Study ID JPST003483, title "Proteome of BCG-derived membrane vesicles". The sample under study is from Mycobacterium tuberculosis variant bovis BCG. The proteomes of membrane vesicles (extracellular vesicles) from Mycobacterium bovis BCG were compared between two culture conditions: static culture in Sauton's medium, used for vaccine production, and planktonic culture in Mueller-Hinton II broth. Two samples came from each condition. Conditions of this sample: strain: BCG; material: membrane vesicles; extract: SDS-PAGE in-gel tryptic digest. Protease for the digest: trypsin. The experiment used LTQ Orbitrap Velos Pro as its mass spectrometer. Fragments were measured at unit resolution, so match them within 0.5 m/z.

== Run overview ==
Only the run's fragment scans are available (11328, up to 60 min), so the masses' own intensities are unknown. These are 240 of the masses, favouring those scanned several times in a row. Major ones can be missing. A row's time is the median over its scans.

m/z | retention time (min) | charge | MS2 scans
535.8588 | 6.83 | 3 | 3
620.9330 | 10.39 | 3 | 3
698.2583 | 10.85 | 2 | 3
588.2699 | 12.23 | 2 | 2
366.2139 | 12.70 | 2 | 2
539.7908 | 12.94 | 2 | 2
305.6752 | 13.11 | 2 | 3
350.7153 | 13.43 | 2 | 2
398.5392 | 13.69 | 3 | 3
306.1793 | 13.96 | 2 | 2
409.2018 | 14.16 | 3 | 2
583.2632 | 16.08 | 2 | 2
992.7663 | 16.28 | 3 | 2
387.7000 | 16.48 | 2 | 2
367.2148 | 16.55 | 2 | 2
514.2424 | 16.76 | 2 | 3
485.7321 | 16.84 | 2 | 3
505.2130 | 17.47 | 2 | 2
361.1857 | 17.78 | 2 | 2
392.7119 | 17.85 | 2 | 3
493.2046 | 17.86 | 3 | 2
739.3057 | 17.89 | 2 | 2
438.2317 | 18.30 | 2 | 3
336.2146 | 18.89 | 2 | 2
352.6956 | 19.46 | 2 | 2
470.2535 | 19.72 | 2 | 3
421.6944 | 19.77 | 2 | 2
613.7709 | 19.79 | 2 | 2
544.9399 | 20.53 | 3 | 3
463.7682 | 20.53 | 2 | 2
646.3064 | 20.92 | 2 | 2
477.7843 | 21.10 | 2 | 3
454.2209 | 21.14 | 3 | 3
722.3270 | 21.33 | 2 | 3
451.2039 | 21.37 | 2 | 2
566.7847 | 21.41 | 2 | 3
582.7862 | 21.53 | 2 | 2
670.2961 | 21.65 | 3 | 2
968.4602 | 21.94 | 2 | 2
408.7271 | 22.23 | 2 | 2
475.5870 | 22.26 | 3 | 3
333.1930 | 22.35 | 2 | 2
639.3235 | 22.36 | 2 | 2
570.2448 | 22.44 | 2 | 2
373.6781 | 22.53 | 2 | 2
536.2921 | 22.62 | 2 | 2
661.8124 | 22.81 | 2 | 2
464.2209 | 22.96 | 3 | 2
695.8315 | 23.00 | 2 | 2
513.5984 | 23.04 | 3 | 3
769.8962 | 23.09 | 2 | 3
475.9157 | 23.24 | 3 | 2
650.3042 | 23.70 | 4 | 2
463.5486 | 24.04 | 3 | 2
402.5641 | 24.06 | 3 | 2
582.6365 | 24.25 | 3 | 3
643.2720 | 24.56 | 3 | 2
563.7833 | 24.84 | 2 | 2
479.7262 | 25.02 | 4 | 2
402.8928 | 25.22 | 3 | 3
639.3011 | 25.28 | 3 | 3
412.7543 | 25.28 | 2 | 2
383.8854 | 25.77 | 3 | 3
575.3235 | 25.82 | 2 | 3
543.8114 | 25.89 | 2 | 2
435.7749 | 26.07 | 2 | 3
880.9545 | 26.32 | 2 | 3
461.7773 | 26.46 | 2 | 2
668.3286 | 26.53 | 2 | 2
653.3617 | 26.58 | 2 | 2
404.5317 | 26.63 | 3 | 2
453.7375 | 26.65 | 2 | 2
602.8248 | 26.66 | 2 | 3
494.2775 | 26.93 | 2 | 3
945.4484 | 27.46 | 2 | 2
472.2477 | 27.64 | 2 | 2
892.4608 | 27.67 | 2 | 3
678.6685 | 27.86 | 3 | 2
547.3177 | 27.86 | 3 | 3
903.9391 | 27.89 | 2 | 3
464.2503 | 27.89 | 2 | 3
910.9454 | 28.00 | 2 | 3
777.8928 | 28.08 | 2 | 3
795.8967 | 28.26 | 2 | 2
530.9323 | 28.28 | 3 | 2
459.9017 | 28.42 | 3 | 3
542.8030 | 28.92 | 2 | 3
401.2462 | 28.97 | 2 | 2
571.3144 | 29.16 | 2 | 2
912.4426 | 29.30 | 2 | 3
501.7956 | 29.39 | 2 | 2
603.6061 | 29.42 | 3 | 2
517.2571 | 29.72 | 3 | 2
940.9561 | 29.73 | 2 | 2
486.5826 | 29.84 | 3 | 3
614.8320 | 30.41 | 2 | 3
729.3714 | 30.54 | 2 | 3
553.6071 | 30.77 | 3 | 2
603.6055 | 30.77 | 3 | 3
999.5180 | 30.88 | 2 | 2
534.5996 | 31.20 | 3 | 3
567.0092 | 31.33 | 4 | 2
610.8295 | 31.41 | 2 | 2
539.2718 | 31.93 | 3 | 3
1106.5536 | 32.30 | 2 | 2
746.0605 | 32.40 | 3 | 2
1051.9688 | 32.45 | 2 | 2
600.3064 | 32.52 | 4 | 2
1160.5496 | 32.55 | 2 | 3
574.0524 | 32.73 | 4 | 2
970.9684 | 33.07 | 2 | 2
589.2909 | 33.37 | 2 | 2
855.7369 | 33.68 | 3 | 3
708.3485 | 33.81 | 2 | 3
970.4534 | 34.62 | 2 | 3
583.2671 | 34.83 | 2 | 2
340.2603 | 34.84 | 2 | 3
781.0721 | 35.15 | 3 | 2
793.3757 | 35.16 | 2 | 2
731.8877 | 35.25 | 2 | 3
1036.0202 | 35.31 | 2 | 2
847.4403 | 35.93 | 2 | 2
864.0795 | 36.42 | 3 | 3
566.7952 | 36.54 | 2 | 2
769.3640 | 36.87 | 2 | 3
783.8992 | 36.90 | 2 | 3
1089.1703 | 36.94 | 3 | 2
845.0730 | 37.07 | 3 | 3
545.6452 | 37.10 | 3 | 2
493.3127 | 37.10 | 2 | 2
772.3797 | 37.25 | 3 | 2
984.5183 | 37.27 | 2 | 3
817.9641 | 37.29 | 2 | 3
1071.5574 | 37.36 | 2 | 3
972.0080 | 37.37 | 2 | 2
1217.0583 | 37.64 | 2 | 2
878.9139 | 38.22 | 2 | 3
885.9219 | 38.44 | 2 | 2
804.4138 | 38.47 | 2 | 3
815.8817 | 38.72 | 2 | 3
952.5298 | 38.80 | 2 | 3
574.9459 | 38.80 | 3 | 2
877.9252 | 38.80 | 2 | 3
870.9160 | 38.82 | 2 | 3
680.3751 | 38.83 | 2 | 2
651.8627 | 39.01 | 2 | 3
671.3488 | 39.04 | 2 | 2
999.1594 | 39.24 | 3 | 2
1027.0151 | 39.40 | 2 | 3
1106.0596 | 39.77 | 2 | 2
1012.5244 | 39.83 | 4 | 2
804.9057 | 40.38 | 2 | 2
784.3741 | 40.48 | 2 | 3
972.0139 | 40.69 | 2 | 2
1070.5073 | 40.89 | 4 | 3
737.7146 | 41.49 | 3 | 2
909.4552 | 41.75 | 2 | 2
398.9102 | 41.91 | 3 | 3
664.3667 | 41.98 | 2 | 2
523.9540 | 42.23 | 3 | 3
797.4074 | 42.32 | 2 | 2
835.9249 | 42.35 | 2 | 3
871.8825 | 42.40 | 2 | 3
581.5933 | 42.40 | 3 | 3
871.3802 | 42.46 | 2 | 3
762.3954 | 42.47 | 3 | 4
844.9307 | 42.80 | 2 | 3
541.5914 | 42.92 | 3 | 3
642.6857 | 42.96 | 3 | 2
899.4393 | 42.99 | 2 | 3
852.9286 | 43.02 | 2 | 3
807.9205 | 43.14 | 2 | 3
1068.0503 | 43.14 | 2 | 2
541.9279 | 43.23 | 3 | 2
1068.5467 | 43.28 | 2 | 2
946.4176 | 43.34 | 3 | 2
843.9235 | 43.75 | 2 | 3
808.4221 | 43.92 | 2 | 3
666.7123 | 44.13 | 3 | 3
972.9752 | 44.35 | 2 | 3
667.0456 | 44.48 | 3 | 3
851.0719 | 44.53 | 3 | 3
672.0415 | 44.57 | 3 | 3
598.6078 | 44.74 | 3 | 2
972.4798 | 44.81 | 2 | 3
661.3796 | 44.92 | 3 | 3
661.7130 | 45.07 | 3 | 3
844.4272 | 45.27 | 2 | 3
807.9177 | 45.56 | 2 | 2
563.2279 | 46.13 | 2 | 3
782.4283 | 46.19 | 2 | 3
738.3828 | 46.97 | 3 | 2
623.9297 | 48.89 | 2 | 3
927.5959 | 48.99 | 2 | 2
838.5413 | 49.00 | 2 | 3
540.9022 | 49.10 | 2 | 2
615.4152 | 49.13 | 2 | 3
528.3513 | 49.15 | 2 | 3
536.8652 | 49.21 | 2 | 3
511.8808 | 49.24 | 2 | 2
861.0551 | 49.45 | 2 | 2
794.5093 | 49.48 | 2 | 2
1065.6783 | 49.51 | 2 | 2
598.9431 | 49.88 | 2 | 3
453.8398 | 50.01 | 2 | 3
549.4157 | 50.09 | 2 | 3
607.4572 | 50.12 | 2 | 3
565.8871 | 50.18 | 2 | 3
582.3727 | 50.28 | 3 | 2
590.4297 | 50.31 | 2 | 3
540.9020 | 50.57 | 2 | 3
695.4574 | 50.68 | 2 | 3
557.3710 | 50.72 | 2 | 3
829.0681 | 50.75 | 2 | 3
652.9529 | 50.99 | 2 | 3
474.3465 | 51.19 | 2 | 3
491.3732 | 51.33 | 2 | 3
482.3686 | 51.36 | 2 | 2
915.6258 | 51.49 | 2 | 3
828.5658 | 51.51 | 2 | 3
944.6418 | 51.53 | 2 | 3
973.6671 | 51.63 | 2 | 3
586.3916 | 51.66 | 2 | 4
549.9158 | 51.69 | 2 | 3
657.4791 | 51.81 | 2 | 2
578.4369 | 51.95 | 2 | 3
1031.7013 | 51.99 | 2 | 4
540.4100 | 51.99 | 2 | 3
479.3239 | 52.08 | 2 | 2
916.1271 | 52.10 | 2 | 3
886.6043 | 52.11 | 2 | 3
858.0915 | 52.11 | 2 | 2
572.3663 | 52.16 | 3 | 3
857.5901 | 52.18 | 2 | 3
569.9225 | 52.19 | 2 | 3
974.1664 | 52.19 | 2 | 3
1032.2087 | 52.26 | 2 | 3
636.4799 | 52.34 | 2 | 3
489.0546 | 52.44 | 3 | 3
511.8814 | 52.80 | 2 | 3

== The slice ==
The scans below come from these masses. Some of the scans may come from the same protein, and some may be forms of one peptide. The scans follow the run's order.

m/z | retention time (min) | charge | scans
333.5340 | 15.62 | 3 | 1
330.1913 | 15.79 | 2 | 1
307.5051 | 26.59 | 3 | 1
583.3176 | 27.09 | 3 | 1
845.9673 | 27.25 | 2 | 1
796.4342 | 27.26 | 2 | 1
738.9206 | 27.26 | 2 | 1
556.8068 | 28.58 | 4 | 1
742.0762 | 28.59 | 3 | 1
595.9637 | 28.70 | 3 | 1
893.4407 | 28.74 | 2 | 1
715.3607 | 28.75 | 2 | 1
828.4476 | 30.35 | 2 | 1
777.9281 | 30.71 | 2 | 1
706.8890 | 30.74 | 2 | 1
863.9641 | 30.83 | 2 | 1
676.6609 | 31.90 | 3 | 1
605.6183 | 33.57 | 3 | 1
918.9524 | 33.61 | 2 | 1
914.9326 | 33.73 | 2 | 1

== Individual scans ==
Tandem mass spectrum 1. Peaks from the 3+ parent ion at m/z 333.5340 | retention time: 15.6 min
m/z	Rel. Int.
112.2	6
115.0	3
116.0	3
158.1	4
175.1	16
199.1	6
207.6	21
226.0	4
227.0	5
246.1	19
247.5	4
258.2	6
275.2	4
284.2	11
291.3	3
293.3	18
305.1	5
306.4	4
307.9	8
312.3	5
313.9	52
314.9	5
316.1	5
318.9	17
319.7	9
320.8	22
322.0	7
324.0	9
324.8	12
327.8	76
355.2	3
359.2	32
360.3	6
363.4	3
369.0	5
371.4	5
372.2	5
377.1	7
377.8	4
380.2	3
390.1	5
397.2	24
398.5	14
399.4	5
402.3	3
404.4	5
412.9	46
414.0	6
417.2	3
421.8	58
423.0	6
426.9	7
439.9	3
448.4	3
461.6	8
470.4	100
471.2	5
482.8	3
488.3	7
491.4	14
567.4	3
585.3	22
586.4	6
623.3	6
Top hit: RTRPELAR (prob. 99%)
From: Uncharacterized protein (CAB90_04212, A0A2I7WDI8)
Assignments:
- y1, 175.1
- y2, 246.1
- y3, 359.2
- y4, 488.3
- y5, 585.3
- y5^2, 293.3
- y7^2, 421.8
- b2, 258.2
- b3^2, 207.6
- b5^2, 320.8
- b7^2, 412.9
- y5-H2O^2, 284.2
- b3-NH3, 397.2
- precursor-H2O^3, 327.8
- y3+i, 360.3
- y5+i, 586.4

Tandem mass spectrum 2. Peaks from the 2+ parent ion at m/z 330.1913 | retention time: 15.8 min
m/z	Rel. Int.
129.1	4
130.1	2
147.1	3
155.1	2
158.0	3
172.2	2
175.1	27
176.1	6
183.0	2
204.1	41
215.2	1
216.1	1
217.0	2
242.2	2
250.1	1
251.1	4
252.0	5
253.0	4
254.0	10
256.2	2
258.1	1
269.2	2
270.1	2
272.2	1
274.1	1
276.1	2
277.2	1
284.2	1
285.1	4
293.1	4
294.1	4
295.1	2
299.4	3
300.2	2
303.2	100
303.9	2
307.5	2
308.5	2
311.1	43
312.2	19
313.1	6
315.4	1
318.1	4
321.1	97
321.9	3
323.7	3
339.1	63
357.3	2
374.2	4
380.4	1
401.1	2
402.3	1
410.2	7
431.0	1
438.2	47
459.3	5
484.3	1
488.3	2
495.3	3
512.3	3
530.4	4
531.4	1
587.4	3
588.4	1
Top hit: EAGVVGK (prob. 99%)
From: U0002a (Q50448)
Assignments:
- y1, 147.1
- y2, 204.1
- y3, 303.2
- y5, 459.3
- y6, 530.4
- y1-H2O, 129.1
- y3-H2O, 285.1
- b2-H2O, 183.0
- b4-H2O, 339.1
- b5-H2O, 438.2
- b6-H2O, 495.3
- precursor-H2O^2, 321.1
- y6+i, 531.4

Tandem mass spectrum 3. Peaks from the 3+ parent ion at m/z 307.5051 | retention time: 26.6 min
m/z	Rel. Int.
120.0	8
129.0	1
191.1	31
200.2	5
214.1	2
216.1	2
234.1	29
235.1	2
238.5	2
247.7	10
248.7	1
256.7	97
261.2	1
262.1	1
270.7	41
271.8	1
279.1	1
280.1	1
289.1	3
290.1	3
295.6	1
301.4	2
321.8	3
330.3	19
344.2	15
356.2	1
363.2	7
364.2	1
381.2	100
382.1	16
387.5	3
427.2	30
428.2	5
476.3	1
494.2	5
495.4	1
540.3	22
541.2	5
Top hit: FHAALFSK (prob. 99%)
From: U0002a (Q50448)
Assignments:
- y2, 234.1
- y3, 381.2
- y3^2, 191.1
- y4, 494.2
- y4^2, 247.7
- b4, 427.2
- b4^2, 214.1
- b5, 540.3
- b5^2, 270.7
- b6^2, 344.2
- y2-H2O, 216.1
- y3-H2O, 363.2
- y3-H2O+i, 364.2
- y3+i, 382.1
- b4+i, 428.2
- y4+i, 495.4
- b5+i, 541.2

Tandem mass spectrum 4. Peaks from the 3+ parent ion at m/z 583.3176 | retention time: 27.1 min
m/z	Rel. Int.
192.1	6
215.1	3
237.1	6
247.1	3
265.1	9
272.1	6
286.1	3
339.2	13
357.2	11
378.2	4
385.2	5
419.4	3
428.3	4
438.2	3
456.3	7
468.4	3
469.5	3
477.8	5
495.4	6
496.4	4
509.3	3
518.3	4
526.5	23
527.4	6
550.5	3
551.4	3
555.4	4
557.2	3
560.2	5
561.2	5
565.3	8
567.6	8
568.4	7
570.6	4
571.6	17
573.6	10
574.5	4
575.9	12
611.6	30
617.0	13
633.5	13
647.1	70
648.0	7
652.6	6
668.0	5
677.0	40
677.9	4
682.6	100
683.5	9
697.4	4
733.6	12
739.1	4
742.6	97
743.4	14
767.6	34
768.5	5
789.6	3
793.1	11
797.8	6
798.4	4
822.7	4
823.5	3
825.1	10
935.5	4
Top hit: VDGLAAAVNVH[+57.0215]ATPTVR (prob. 65%) or another sequence or form (prob. 35%)
From: U0002a (Q50448), if the peptide is right
Assignments:
- y5, 573.6
- y9^2, 526.5
- y10^2, 575.9
- y11^2, 611.6
- y12^2, 647.1
- y13^2, 682.6
- y14^2, 739.1
- y15^2, 767.6
- y16^2, 825.1
- b2, 215.1
- b3, 272.1
- b4, 385.2
- b5, 456.3
- b8, 697.4
- y5-H2O, 555.4
- b5-H2O, 438.2
- b6-H2O, 509.3
- y3-H2O or a4, 357.2
- y5+i, 574.5

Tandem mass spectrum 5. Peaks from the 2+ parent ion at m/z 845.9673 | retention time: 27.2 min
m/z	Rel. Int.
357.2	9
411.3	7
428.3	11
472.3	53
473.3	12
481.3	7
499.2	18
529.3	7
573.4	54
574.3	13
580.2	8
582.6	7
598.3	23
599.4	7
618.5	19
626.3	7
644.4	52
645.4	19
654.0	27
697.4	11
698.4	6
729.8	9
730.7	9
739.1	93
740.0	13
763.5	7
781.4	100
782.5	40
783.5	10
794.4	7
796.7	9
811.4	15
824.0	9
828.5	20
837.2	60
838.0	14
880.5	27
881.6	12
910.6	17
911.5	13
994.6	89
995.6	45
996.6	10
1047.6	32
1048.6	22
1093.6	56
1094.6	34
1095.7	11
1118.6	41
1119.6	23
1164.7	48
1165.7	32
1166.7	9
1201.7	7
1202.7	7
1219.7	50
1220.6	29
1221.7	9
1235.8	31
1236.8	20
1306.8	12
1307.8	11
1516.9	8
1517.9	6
Top hit: VDGLAAAVNVHATPTVR (prob. 99%)
From: U0002a (Q50448)
Assignments:
- y4, 472.3
- y5, 573.4
- y6, 644.4
- y7, 781.4
- y8, 880.5
- y9, 994.6
- y10, 1093.6
- y11, 1164.7
- y12, 1235.8
- y12^2, 618.5
- y13, 1306.8
- y13^2, 654.0
- y15^2, 739.1
- y16^2, 796.7
- b7, 598.3
- b8, 697.4
- b9, 811.4
- b10, 910.6
- b11, 1047.6
- b12, 1118.6
- b13, 1219.7
- b16, 1516.9
- y6-H2O, 626.3
- y7-H2O, 763.5
- b7-H2O, 580.2
- b9-NH3, 794.4
- b13-H2O, 1201.7
- b13-NH3, 1202.7
- a5, 428.3
- a4 or y3-H2O, 357.2
- precursor-H2O^2, 837.2
- y4+i, 473.3
- y5+i, 574.3
- b7+i, 599.4
- y6+i, 645.4
- b8+i, 698.4
- y7+i, 782.5
- y8+i, 881.6
- y9+i, 995.6
- b11+i, 1048.6
- y10+i, 1094.6
- b12+i, 1119.6
- y11+i, 1165.7
- b13+i, 1220.6
- y12+i, 1236.8
- y13+i, 1307.8
- b16+i, 1517.9

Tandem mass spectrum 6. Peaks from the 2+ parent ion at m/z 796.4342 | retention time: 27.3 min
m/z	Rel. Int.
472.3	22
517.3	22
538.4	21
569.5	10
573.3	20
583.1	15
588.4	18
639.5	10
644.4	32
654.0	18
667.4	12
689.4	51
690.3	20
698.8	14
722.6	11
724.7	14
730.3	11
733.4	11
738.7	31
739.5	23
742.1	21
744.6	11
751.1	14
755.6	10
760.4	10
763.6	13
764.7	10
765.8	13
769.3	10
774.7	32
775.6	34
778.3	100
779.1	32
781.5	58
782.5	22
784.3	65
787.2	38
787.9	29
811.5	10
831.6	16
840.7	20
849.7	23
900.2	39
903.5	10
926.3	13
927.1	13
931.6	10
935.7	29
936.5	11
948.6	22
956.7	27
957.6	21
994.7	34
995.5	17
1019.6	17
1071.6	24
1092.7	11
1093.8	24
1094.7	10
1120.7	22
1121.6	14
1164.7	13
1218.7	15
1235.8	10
Against scan 5, this peptide measures about 99.07 Da lighter. The peaks in common include that scan's y5, y6, y7, y9, y10, y11, y12 and y13^2. Moved by the same mass: scan 5's b10 to 811.5 (b9 here), b11 to 948.6 (b10 here), b12 to 1019.6 (b11 here), b13 to 1120.7 (b12 here).
Top hit: DGLAAAVNVHATPTVR (prob. 99%)
From: U0002a (Q50448)
Assignments:
- y4, 472.3
- y5, 573.3
- y6, 644.4
- y7, 781.5
- y9, 994.7
- y10, 1093.8
- y11, 1164.7
- y11^2, 583.1
- y12, 1235.8
- y13^2, 654.0
- b9, 811.5
- b10, 948.6
- b11, 1019.6
- b12, 1120.7
- y12-NH3, 1218.7
- precursor-H2O^2, 787.2
- y7+i, 782.5
- y9+i, 995.5
- y10+i, 1094.7
- b12+i, 1121.6

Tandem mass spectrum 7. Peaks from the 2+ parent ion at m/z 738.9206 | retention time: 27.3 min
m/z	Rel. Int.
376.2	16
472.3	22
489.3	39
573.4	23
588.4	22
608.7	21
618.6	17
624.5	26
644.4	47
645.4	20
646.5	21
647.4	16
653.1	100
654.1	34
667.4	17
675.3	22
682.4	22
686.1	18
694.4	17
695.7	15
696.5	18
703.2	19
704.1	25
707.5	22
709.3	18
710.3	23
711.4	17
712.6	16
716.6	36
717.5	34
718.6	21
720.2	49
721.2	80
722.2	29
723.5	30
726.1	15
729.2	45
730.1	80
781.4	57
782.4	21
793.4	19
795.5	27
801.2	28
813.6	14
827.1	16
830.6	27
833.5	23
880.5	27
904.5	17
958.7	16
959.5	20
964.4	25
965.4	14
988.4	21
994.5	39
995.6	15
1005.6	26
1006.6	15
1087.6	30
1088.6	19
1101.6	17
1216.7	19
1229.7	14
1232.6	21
Against scan 6, the neutral mass is about 115.03 Da lighter. The peaks in common include that scan's y4, y5, y6, y7 and y9. Moved by the same mass: scan 6's b9 to 696.5 (b8 here), b10 to 833.5 (b9 here), b11 to 904.5 (b10 here), b12 to 1005.6 (b11 here).
Top hit: GLAAAVNVHATPTVR (prob. 99%)
From: U0002a (Q50448)
Assignments:
- y4, 472.3
- y5, 573.4
- y6, 644.4
- y7, 781.4
- y8, 880.5
- y9, 994.5
- y12^2, 618.6
- b8, 696.5
- b9, 833.5
- b10, 904.5
- b11, 1005.6
- precursor-H2O^2, 730.1
- y6+i, 645.4
- y7+i, 782.4
- y9+i, 995.6
- b11+i, 1006.6

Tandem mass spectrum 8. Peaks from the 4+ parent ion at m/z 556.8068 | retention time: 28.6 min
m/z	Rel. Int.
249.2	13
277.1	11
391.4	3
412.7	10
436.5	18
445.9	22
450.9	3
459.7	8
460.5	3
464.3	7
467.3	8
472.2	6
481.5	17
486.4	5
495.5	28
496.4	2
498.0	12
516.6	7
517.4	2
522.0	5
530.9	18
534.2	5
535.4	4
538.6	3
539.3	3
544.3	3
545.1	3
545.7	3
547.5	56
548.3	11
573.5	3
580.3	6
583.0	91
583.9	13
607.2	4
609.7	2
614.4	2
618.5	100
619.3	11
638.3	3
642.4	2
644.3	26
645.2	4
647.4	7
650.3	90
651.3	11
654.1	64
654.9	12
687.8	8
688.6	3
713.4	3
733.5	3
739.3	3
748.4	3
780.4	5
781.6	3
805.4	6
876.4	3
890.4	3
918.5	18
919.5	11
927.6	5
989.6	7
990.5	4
Against scan 5, this peptide measures about 533.28 Da heavier. Shared peaks include scan 5's y4, y6, y12^2 and y13^2.
Top hit: YIEKVDGLAAAVNVHATPTVR (prob. 99%)
From: U0002a (Q50448)
Assignments:
- y4, 472.2
- y6, 644.3
- y9^2, 498.0
- y10^2, 547.5
- y11^2, 583.0
- y12^2, 618.5
- y12^3, 412.7
- y13^2, 654.1
- y13^3, 436.5
- y19^3, 650.3
- y20^3, 687.8
- b2, 277.1
- b4, 534.2
- b6, 748.4
- b7, 805.4
- b8, 918.5
- b8^2, 459.7
- b9, 989.6
- b9^2, 495.5
- b10^2, 530.9
- a2, 249.2
- y6+i, 645.2
- b8+i, 919.5
- b9+i, 990.5

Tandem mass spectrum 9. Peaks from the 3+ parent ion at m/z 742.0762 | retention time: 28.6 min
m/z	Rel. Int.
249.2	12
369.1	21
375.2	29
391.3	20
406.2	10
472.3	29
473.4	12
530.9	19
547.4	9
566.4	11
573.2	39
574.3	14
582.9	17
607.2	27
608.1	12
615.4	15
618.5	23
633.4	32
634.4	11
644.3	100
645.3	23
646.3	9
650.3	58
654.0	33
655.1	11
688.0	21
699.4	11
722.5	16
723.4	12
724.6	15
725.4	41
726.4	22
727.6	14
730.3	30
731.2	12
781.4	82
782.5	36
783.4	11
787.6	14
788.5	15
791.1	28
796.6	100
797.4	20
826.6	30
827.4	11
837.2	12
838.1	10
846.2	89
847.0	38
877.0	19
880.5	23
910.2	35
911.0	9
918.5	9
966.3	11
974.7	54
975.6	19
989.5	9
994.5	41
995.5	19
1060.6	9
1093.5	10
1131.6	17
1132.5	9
Same neutral mass as scan 8, at another charge and at about the same time. The peaks in common include that scan's y4, y6, y10^2, y11^2, y12^2, y13^2, y19^3 and y20^3.
Top hit: YIEKVDGLAAAVNVHATPTVR (prob. 99%)
From: U0002a (Q50448)
Assignments:
- y3, 375.2
- y4, 472.3
- y5, 573.2
- y6, 644.3
- y7, 781.4
- y7^2, 391.3
- y8, 880.5
- y9, 994.5
- y10, 1093.5
- y10^2, 547.4
- y11^2, 582.9
- y12^2, 618.5
- y13^2, 654.0
- y16^2, 796.6
- y17^2, 846.2
- y18^2, 910.2
- y19^2, 974.7
- y19^3, 650.3
- y20^3, 688.0
- b3, 406.2
- b5, 633.4
- b8, 918.5
- b9, 989.5
- b10, 1060.6
- b10^2, 530.9
- b11, 1131.6
- b11^2, 566.4
- b14^2, 722.5
- b15^2, 791.1
- b16^2, 826.6
- b17^2, 877.0
- b5-H2O, 615.4
- b6-H2O, 730.3
- a2, 249.2
- y4+i, 473.4
- y5+i, 574.3
- b5+i, 634.4
- y6+i, 645.3
- b6-H2O+i, 731.2
- y7+i, 782.5
- y9+i, 995.5
- b11+i, 1132.5

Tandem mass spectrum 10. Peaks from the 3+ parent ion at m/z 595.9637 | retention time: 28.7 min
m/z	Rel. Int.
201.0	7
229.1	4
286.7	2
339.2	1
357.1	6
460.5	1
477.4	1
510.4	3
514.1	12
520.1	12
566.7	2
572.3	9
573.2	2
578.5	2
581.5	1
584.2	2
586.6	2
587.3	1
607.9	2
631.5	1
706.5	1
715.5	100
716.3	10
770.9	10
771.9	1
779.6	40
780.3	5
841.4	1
Top hit: DIQPAELGKDFPDNAR (prob. 90%)
From: U0002a (Q50448)
Assignments:
- y5, 572.3
- y5^2, 286.7
- y9^2, 510.4
- y13^2, 715.5
- y14^2, 779.6
- y14^3, 520.1
- b3, 357.1
- b11^2, 607.9
- b14^2, 770.9
- y14-H2O^3, 514.1
- a2, 201.0
- y5+i, 573.2

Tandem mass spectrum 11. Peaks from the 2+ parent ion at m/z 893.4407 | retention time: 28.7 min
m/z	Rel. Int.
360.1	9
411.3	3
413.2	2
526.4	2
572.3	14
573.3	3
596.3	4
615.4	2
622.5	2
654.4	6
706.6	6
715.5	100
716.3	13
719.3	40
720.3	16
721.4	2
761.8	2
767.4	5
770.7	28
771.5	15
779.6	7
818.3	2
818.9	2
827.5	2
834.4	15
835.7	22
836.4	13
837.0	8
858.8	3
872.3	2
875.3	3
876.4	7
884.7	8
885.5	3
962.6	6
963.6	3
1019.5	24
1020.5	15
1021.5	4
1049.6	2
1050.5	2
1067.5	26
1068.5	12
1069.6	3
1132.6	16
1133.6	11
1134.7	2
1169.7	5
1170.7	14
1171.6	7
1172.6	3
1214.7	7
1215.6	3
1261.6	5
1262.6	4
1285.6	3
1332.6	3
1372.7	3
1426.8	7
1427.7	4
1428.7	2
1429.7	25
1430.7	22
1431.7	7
Top hit: DIQPAELGKDFPDNAR (prob. 99%)
From: U0002a (Q50448)
Assignments:
- y3, 360.1
- y5, 572.3
- y6, 719.3
- y7, 834.4
- y8, 962.6
- y9, 1019.5
- y10, 1132.6
- y11, 1261.6
- y12, 1332.6
- y13, 1429.7
- y13^2, 715.5
- y15^2, 836.4
- b6, 654.4
- b7, 767.4
- b10, 1067.5
- b11, 1214.7
- b13, 1426.8
- b10-H2O, 1049.6
- y5+i, 573.3
- y6+i, 720.3
- y8+i, 963.6
- y9+i, 1020.5
- b10+i, 1068.5
- y10+i, 1133.6
- b11+i, 1215.6
- y11+i, 1262.6
- b13+i, 1427.7
- y13+i, 1430.7

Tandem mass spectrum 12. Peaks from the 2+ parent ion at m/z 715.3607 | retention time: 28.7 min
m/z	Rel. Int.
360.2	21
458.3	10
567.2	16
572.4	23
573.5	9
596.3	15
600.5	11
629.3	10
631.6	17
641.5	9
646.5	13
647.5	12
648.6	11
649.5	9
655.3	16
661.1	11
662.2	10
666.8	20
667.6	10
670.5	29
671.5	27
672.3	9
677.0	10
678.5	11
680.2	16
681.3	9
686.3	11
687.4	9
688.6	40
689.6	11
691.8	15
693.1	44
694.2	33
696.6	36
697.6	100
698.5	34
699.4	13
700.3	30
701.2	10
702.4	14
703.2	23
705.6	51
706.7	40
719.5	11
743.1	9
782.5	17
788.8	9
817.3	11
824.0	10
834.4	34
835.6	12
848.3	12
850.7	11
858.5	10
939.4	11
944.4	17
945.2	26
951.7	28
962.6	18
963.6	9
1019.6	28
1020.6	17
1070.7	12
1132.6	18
Against scan 11, the neutral mass is about 356.16 Da lighter. The peaks in common include that scan's y5, y6, y7, y8, y9 and y10. Moved by the same mass: that scan's b11 to 858.5 (b8 here), b13 to 1070.7 (b10 here).
Top hit: PAELGKDFPDNAR (prob. 99%)
From: U0002a (Q50448)
Assignments:
- y5, 572.4
- y6, 719.5
- y7, 834.4
- y8, 962.6
- y9, 1019.6
- y10, 1132.6
- y11^2, 631.6
- b6, 596.3
- b8, 858.5
- b10, 1070.7
- y4-NH3, 458.3
- y6-NH3, 702.4
- y3 or y6^2, 360.2
- y5+i, 573.5
- y7+i, 835.6
- y8+i, 963.6
- y9+i, 1020.6

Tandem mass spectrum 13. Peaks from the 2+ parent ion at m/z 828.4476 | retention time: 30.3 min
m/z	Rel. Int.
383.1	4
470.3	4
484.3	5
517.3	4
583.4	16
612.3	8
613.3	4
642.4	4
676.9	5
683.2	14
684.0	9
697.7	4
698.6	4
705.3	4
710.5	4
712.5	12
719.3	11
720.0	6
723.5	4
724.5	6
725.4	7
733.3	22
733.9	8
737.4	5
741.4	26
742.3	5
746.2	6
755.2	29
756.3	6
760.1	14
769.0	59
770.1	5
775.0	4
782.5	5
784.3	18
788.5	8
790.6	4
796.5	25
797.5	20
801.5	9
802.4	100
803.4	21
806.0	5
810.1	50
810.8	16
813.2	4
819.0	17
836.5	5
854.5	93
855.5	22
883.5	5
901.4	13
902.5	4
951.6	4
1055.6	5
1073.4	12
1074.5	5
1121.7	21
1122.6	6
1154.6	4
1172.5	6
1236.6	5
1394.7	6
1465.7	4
Top hit: IKEIVGDVPGIDSAAAT (prob. 99%)
From: U0002a (Q50448)
Assignments:
- y8, 705.3
- y9, 802.4
- y10, 901.4
- y12, 1073.4
- y13, 1172.5
- b4, 484.3
- b5, 583.4
- b7, 755.2
- b8, 854.5
- b9, 951.6
- b11, 1121.7
- b12, 1236.6
- b14, 1394.7
- b15, 1465.7
- b15^2, 733.3
- b16^2, 769.0
- y6-H2O, 517.3
- y9-H2O, 784.3
- y10-H2O, 883.5
- y12-H2O, 1055.6
- y13-H2O, 1154.6
- b7-H2O, 737.4
- b8-H2O, 836.5
- b16-H2O^2, 760.1
- b7+i, 756.3
- y9+i, 803.4
- b8+i, 855.5
- y10+i, 902.5
- y12+i, 1074.5
- b11+i, 1122.6

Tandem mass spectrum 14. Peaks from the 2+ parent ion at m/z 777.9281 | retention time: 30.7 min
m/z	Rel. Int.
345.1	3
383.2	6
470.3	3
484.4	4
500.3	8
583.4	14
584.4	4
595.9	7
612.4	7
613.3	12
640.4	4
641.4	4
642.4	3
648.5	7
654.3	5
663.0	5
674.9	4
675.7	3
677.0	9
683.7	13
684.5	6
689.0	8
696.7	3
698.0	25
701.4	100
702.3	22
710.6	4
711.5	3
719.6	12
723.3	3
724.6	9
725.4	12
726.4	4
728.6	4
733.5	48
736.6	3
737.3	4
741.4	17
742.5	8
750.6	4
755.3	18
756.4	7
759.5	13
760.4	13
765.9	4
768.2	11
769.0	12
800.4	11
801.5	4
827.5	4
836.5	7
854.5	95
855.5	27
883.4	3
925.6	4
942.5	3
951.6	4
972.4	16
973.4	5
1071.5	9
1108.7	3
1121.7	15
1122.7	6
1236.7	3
Against scan 13, this peptide measures about 101.04 Da lighter. Shared peaks include scan 13's b4, b5, b7, b8, b9, b11, b12 and b15^2. Shifted by that mass: scan 13's y9 to 701.4 (y8 here), y10 to 800.4 (y9 here), y12 to 972.4 (y11 here), y13 to 1071.5 (y12 here).
Top hit: IKEIVGDVPGIDSAAA (prob. 99%)
From: U0002a (Q50448)
Assignments:
- y8, 701.4
- y9, 800.4
- y11, 972.4
- y12, 1071.5
- b4, 484.4
- b5, 583.4
- b6, 640.4
- b7, 755.3
- b8, 854.5
- b9, 951.6
- b11, 1121.7
- b12, 1236.7
- b14^2, 698.0
- b15^2, 733.5
- b8-H2O, 836.5
- a6, 612.4
- precursor-H2O^2, 769.0
- b5+i, 584.4
- y8+i, 702.3
- b7+i, 756.4
- y9+i, 801.5
- b8+i, 855.5
- y11+i, 973.4
- b11+i, 1122.7

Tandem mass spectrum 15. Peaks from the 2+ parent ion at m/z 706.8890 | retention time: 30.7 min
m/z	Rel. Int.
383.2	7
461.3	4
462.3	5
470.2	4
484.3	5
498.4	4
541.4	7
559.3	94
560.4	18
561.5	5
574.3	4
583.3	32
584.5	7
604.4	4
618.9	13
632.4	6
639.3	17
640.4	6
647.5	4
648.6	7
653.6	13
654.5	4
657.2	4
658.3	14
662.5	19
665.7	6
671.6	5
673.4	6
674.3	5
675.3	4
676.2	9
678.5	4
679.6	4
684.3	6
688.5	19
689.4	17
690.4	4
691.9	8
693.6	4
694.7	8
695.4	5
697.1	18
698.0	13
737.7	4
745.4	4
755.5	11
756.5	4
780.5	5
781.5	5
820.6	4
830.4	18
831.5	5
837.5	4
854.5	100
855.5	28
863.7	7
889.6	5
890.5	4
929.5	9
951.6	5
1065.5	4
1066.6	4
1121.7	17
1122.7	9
Compared with scan 14, this peptide measures about 142.08 Da lighter. Recurring here: scan 14's b4, b5, b7, b8, b9 and b11. Moved by the same mass, divided by the ion's charge: that scan's b15^2 to 662.5 (b13^2 here), y8 to 559.3 (y6 here), y9 to 658.3 (y7 here), y11 to 830.4 (y9 here), y12 to 929.5 (y10 here).
Top hit: IKEIVGDVPGIDSA (prob. 99%)
From: U0002a (Q50448)
Assignments:
- y5, 462.3
- y6, 559.3
- y7, 658.3
- y9, 830.4
- y10, 929.5
- b4, 484.3
- b5, 583.3
- b7, 755.5
- b8, 854.5
- b9, 951.6
- b11, 1121.7
- b12^2, 618.9
- b13^2, 662.5
- b8-NH3, 837.5
- y6+i, 560.4
- b5+i, 584.5
- b7+i, 756.5
- y9+i, 831.5
- b8+i, 855.5
- b11+i, 1122.7

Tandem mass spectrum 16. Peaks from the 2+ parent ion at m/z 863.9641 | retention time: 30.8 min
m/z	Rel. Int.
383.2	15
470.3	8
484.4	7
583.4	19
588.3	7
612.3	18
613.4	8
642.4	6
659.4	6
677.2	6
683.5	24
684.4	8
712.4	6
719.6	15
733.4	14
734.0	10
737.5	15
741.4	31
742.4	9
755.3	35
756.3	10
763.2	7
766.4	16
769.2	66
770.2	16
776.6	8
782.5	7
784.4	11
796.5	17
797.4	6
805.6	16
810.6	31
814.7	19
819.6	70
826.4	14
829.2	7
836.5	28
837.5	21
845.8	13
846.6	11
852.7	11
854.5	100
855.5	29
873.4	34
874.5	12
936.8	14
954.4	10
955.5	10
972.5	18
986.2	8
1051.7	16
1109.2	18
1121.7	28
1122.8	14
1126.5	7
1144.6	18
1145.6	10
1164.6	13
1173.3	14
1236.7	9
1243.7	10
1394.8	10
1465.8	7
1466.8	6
Relative to scan 13, the neutral mass is about 71.03 Da heavier. Recurring here: that scan's b7, b8, b11, b12, b14, b15, b15^2 and b16^2. Moved by the same mass: scan 13's y9 to 873.4 (y10 here), y10 to 972.5 (y11 here), y12 to 1144.6 (y13 here), y13 to 1243.7 (y14 here).
Top hit: IKEIVGDVPGIDSAAATA (prob. 99%)
From: U0002a (Q50448)
Assignments:
- y10, 873.4
- y11, 972.5
- y13, 1144.6
- y14, 1243.7
- b4, 484.4
- b5, 583.4
- b7, 755.3
- b8, 854.5
- b11, 1121.7
- b12, 1236.7
- b14, 1394.8
- b15, 1465.8
- b15^2, 733.4
- b16^2, 769.2
- b17^2, 819.6
- y7-H2O, 588.3
- y13-H2O, 1126.5
- b7-H2O, 737.5
- b8-H2O, 836.5
- b17-H2O^2, 810.6
- a8, 826.4
- b7+i, 756.3
- b8+i, 855.5
- y10+i, 874.5
- b11+i, 1122.8
- y13+i, 1145.6
- b15+i, 1466.8

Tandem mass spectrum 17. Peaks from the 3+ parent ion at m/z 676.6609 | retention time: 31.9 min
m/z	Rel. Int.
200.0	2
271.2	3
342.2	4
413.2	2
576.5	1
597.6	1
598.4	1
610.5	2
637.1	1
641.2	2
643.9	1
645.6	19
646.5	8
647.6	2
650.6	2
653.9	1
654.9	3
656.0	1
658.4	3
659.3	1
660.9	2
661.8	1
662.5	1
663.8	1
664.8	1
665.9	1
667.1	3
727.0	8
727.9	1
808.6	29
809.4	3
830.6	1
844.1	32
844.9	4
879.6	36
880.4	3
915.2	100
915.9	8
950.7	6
Top hit: [+57.0215]-AAAAAYC[+57.0215]VADESIEAFRR (prob. 40%) or another sequence or form (prob. 60%)
From: U0002a (Q50448), if the peptide is right
Assignments:
- y12^2, 727.0
- y13^2, 808.6
- y14^2, 844.1
- y15^2, 879.6
- y16^2, 915.2
- y17^2, 950.7
- b3, 271.2
- b4, 342.2
- b5, 413.2

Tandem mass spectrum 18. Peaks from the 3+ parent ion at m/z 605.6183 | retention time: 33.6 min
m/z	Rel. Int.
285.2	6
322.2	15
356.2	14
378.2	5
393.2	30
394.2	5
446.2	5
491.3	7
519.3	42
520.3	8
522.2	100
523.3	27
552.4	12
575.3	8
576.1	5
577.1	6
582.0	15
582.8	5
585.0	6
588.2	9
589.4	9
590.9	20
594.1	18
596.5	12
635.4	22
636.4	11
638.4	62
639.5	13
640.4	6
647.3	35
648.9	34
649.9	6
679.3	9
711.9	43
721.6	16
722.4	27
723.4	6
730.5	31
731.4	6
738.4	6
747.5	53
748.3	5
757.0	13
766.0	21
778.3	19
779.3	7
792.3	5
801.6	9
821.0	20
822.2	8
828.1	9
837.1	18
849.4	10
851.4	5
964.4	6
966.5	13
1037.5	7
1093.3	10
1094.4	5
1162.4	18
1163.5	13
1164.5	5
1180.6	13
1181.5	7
Top hit: AAAAAYC[+57.0215]VADESIEAFR (prob. 99%)
From: U0002a (Q50448)
Assignments:
- y2, 322.2
- y3, 393.2
- y4, 522.2
- y5, 635.4
- y6, 722.4
- y7, 851.4
- y8, 966.5
- y9, 1037.5
- y11^2, 648.9
- y12^2, 730.5
- y13^2, 766.0
- y14^2, 801.6
- y15^2, 837.1
- b4, 285.2
- b5, 356.2
- b7, 679.3
- b8, 778.3
- b9, 849.4
- b10, 964.4
- b11, 1093.3
- b12, 1180.6
- b12^2, 590.9
- b13^2, 647.3
- b14^2, 711.9
- b15^2, 747.5
- b16^2, 821.0
- y13-H2O^2, 757.0
- b12-H2O^2, 582.0
- b13-H2O^2, 638.4
- b15-H2O^2, 738.4
- b6 or y9^2, 519.3
- y3+i, 394.2
- y4+i, 523.3
- y5+i, 636.4
- y6+i, 723.4
- b8+i, 779.3
- b11+i, 1094.4
- b12+i, 1181.5

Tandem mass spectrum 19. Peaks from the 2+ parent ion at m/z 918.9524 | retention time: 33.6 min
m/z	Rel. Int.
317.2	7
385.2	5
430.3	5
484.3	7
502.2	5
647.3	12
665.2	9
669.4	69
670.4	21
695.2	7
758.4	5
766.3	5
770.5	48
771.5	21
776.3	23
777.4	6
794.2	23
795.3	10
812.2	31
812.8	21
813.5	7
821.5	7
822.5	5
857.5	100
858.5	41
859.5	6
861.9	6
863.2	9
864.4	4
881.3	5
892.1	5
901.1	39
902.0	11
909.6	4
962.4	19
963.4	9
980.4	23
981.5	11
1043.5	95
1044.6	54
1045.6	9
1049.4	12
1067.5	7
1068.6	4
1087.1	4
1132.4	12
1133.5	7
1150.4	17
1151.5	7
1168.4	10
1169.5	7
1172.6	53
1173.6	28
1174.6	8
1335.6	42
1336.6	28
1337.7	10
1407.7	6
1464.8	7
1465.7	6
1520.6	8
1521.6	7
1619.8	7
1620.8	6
Top hit: VN[+0.9840]GTEYEWSTPAALVAK (prob. 90%)
From: U0002a (Q50448)
Assignments:
- y3, 317.2
- y4, 430.3
- y7, 669.4
- y8, 770.5
- y9, 857.5
- y10, 1043.5
- y11, 1172.6
- y12, 1335.6
- y13, 1464.8
- y15^2, 812.2
- b5, 502.2
- b6, 665.2
- b7, 794.2
- b8, 980.4
- b9, 1067.5
- b10, 1168.4
- b13, 1407.7
- b14, 1520.6
- b15, 1619.8
- b6-H2O, 647.3
- b7-H2O, 776.3
- b8-H2O, 962.4
- b9-H2O, 1049.4
- b10-H2O, 1150.4
- a7, 766.3
- y7+i, 670.4
- y8+i, 771.5
- b7+i, 795.3
- y9+i, 858.5
- b8+i, 981.5
- y10+i, 1044.6
- b9+i, 1068.6
- b10+i, 1169.5
- y11+i, 1173.6
- y12+i, 1336.6
- y13+i, 1465.7
- b14+i, 1521.6
- b15+i, 1620.8

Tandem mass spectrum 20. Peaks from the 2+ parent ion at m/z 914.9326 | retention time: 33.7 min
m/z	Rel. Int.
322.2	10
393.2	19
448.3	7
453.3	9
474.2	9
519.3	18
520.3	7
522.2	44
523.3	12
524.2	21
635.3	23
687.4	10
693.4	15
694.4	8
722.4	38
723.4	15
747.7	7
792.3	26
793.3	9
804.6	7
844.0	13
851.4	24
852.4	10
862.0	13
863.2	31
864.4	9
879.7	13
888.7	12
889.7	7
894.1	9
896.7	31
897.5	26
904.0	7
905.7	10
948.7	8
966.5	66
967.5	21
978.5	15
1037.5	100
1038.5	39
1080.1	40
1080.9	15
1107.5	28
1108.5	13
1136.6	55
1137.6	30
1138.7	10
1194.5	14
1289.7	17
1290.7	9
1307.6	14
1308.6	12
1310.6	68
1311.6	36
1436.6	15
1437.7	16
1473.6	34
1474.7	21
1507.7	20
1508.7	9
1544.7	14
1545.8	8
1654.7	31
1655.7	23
Relative to scan 18, this peptide measures about 14.02 Da heavier. Shared peaks include scan 18's y2, y3, y4, y5, y6, y7, y8 and y9. Moved by the same mass: that scan's b7 to 693.4, b8 to 792.3, b10 to 978.5, b11 to 1107.5, b12 to 1194.5.
Top hit: AAAAAYC[+71.0371]VADESIEAFR (prob. 90%)
From: U0002a (Q50448)
Assignments:
- y2, 322.2
- y3, 393.2
- y4, 522.2
- y5, 635.3
- y6, 722.4
- y7, 851.4
- y8, 966.5
- y9, 1037.5
- y10, 1136.6
- y11, 1310.6
- y12, 1473.6
- y13, 1544.7
- y15^2, 844.0
- b6, 519.3
- b7, 693.4
- b8, 792.3
- b10, 978.5
- b11, 1107.5
- b12, 1194.5
- b13, 1307.6
- b14, 1436.6
- b15, 1507.7
- b16, 1654.7
- b6+i, 520.3
- y4+i, 523.3
- b7+i, 694.4
- y6+i, 723.4
- b8+i, 793.3
- y7+i, 852.4
- y8+i, 967.5
- y9+i, 1038.5
- b11+i, 1108.5
- y10+i, 1137.6
- b13+i, 1308.6
- y11+i, 1311.6
- b14+i, 1437.7
- y12+i, 1474.7
- b15+i, 1508.7
- y13+i, 1545.8
- b16+i, 1655.7

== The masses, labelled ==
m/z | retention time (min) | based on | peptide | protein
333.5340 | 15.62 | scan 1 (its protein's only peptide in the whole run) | RTRPELAR | Uncharacterized protein (A0A2I7WDI8) (rests on one peptide)
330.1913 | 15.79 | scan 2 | EAGVVGK | U0002a (Q50448)
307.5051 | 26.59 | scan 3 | FHAALFSK | U0002a (Q50448)
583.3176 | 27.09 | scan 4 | VDGLAAAVNVH[+57.0215]ATPTVR (uncertain) | U0002a (Q50448), if the peptide is right
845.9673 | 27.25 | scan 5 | VDGLAAAVNVHATPTVR | U0002a (Q50448)
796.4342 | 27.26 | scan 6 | DGLAAAVNVHATPTVR | U0002a (Q50448)
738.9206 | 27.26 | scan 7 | GLAAAVNVHATPTVR | U0002a (Q50448)
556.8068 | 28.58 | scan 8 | YIEKVDGLAAAVNVHATPTVR | U0002a (Q50448)
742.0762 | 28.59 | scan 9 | YIEKVDGLAAAVNVHATPTVR | U0002a (Q50448)
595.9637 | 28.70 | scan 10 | DIQPAELGKDFPDNAR | U0002a (Q50448)
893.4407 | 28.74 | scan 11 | DIQPAELGKDFPDNAR | U0002a (Q50448)
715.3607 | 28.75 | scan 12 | PAELGKDFPDNAR | U0002a (Q50448)
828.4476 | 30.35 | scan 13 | IKEIVGDVPGIDSAAAT | U0002a (Q50448)
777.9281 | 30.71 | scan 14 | IKEIVGDVPGIDSAAA | U0002a (Q50448)
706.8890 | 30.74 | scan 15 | IKEIVGDVPGIDSA | U0002a (Q50448)
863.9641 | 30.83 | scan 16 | IKEIVGDVPGIDSAAATA | U0002a (Q50448)
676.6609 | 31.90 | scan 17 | [+57.0215]-AAAAAYC[+57.0215]VADESIEAFRR (only a guess) | U0002a (Q50448), if the peptide is right
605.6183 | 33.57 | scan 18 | AAAAAYC[+57.0215]VADESIEAFR | U0002a (Q50448)
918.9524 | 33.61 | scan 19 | VN[+0.9840]GTEYEWSTPAALVAK | U0002a (Q50448)
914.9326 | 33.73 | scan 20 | AAAAAYC[+71.0371]VADESIEAFR | U0002a (Q50448)

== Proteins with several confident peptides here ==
- Scans 2, 3, 5, 6, 7, 8, 9, 10, 11, 12, 13, 14, 15, 16, 18, 19 and 20: 14 peptides of U0002a (Q50448). These scans cover residues 178-194, 196-219, 226-232 and 242-297 of its 299 residues. Scans 4 and 17 may belong here too.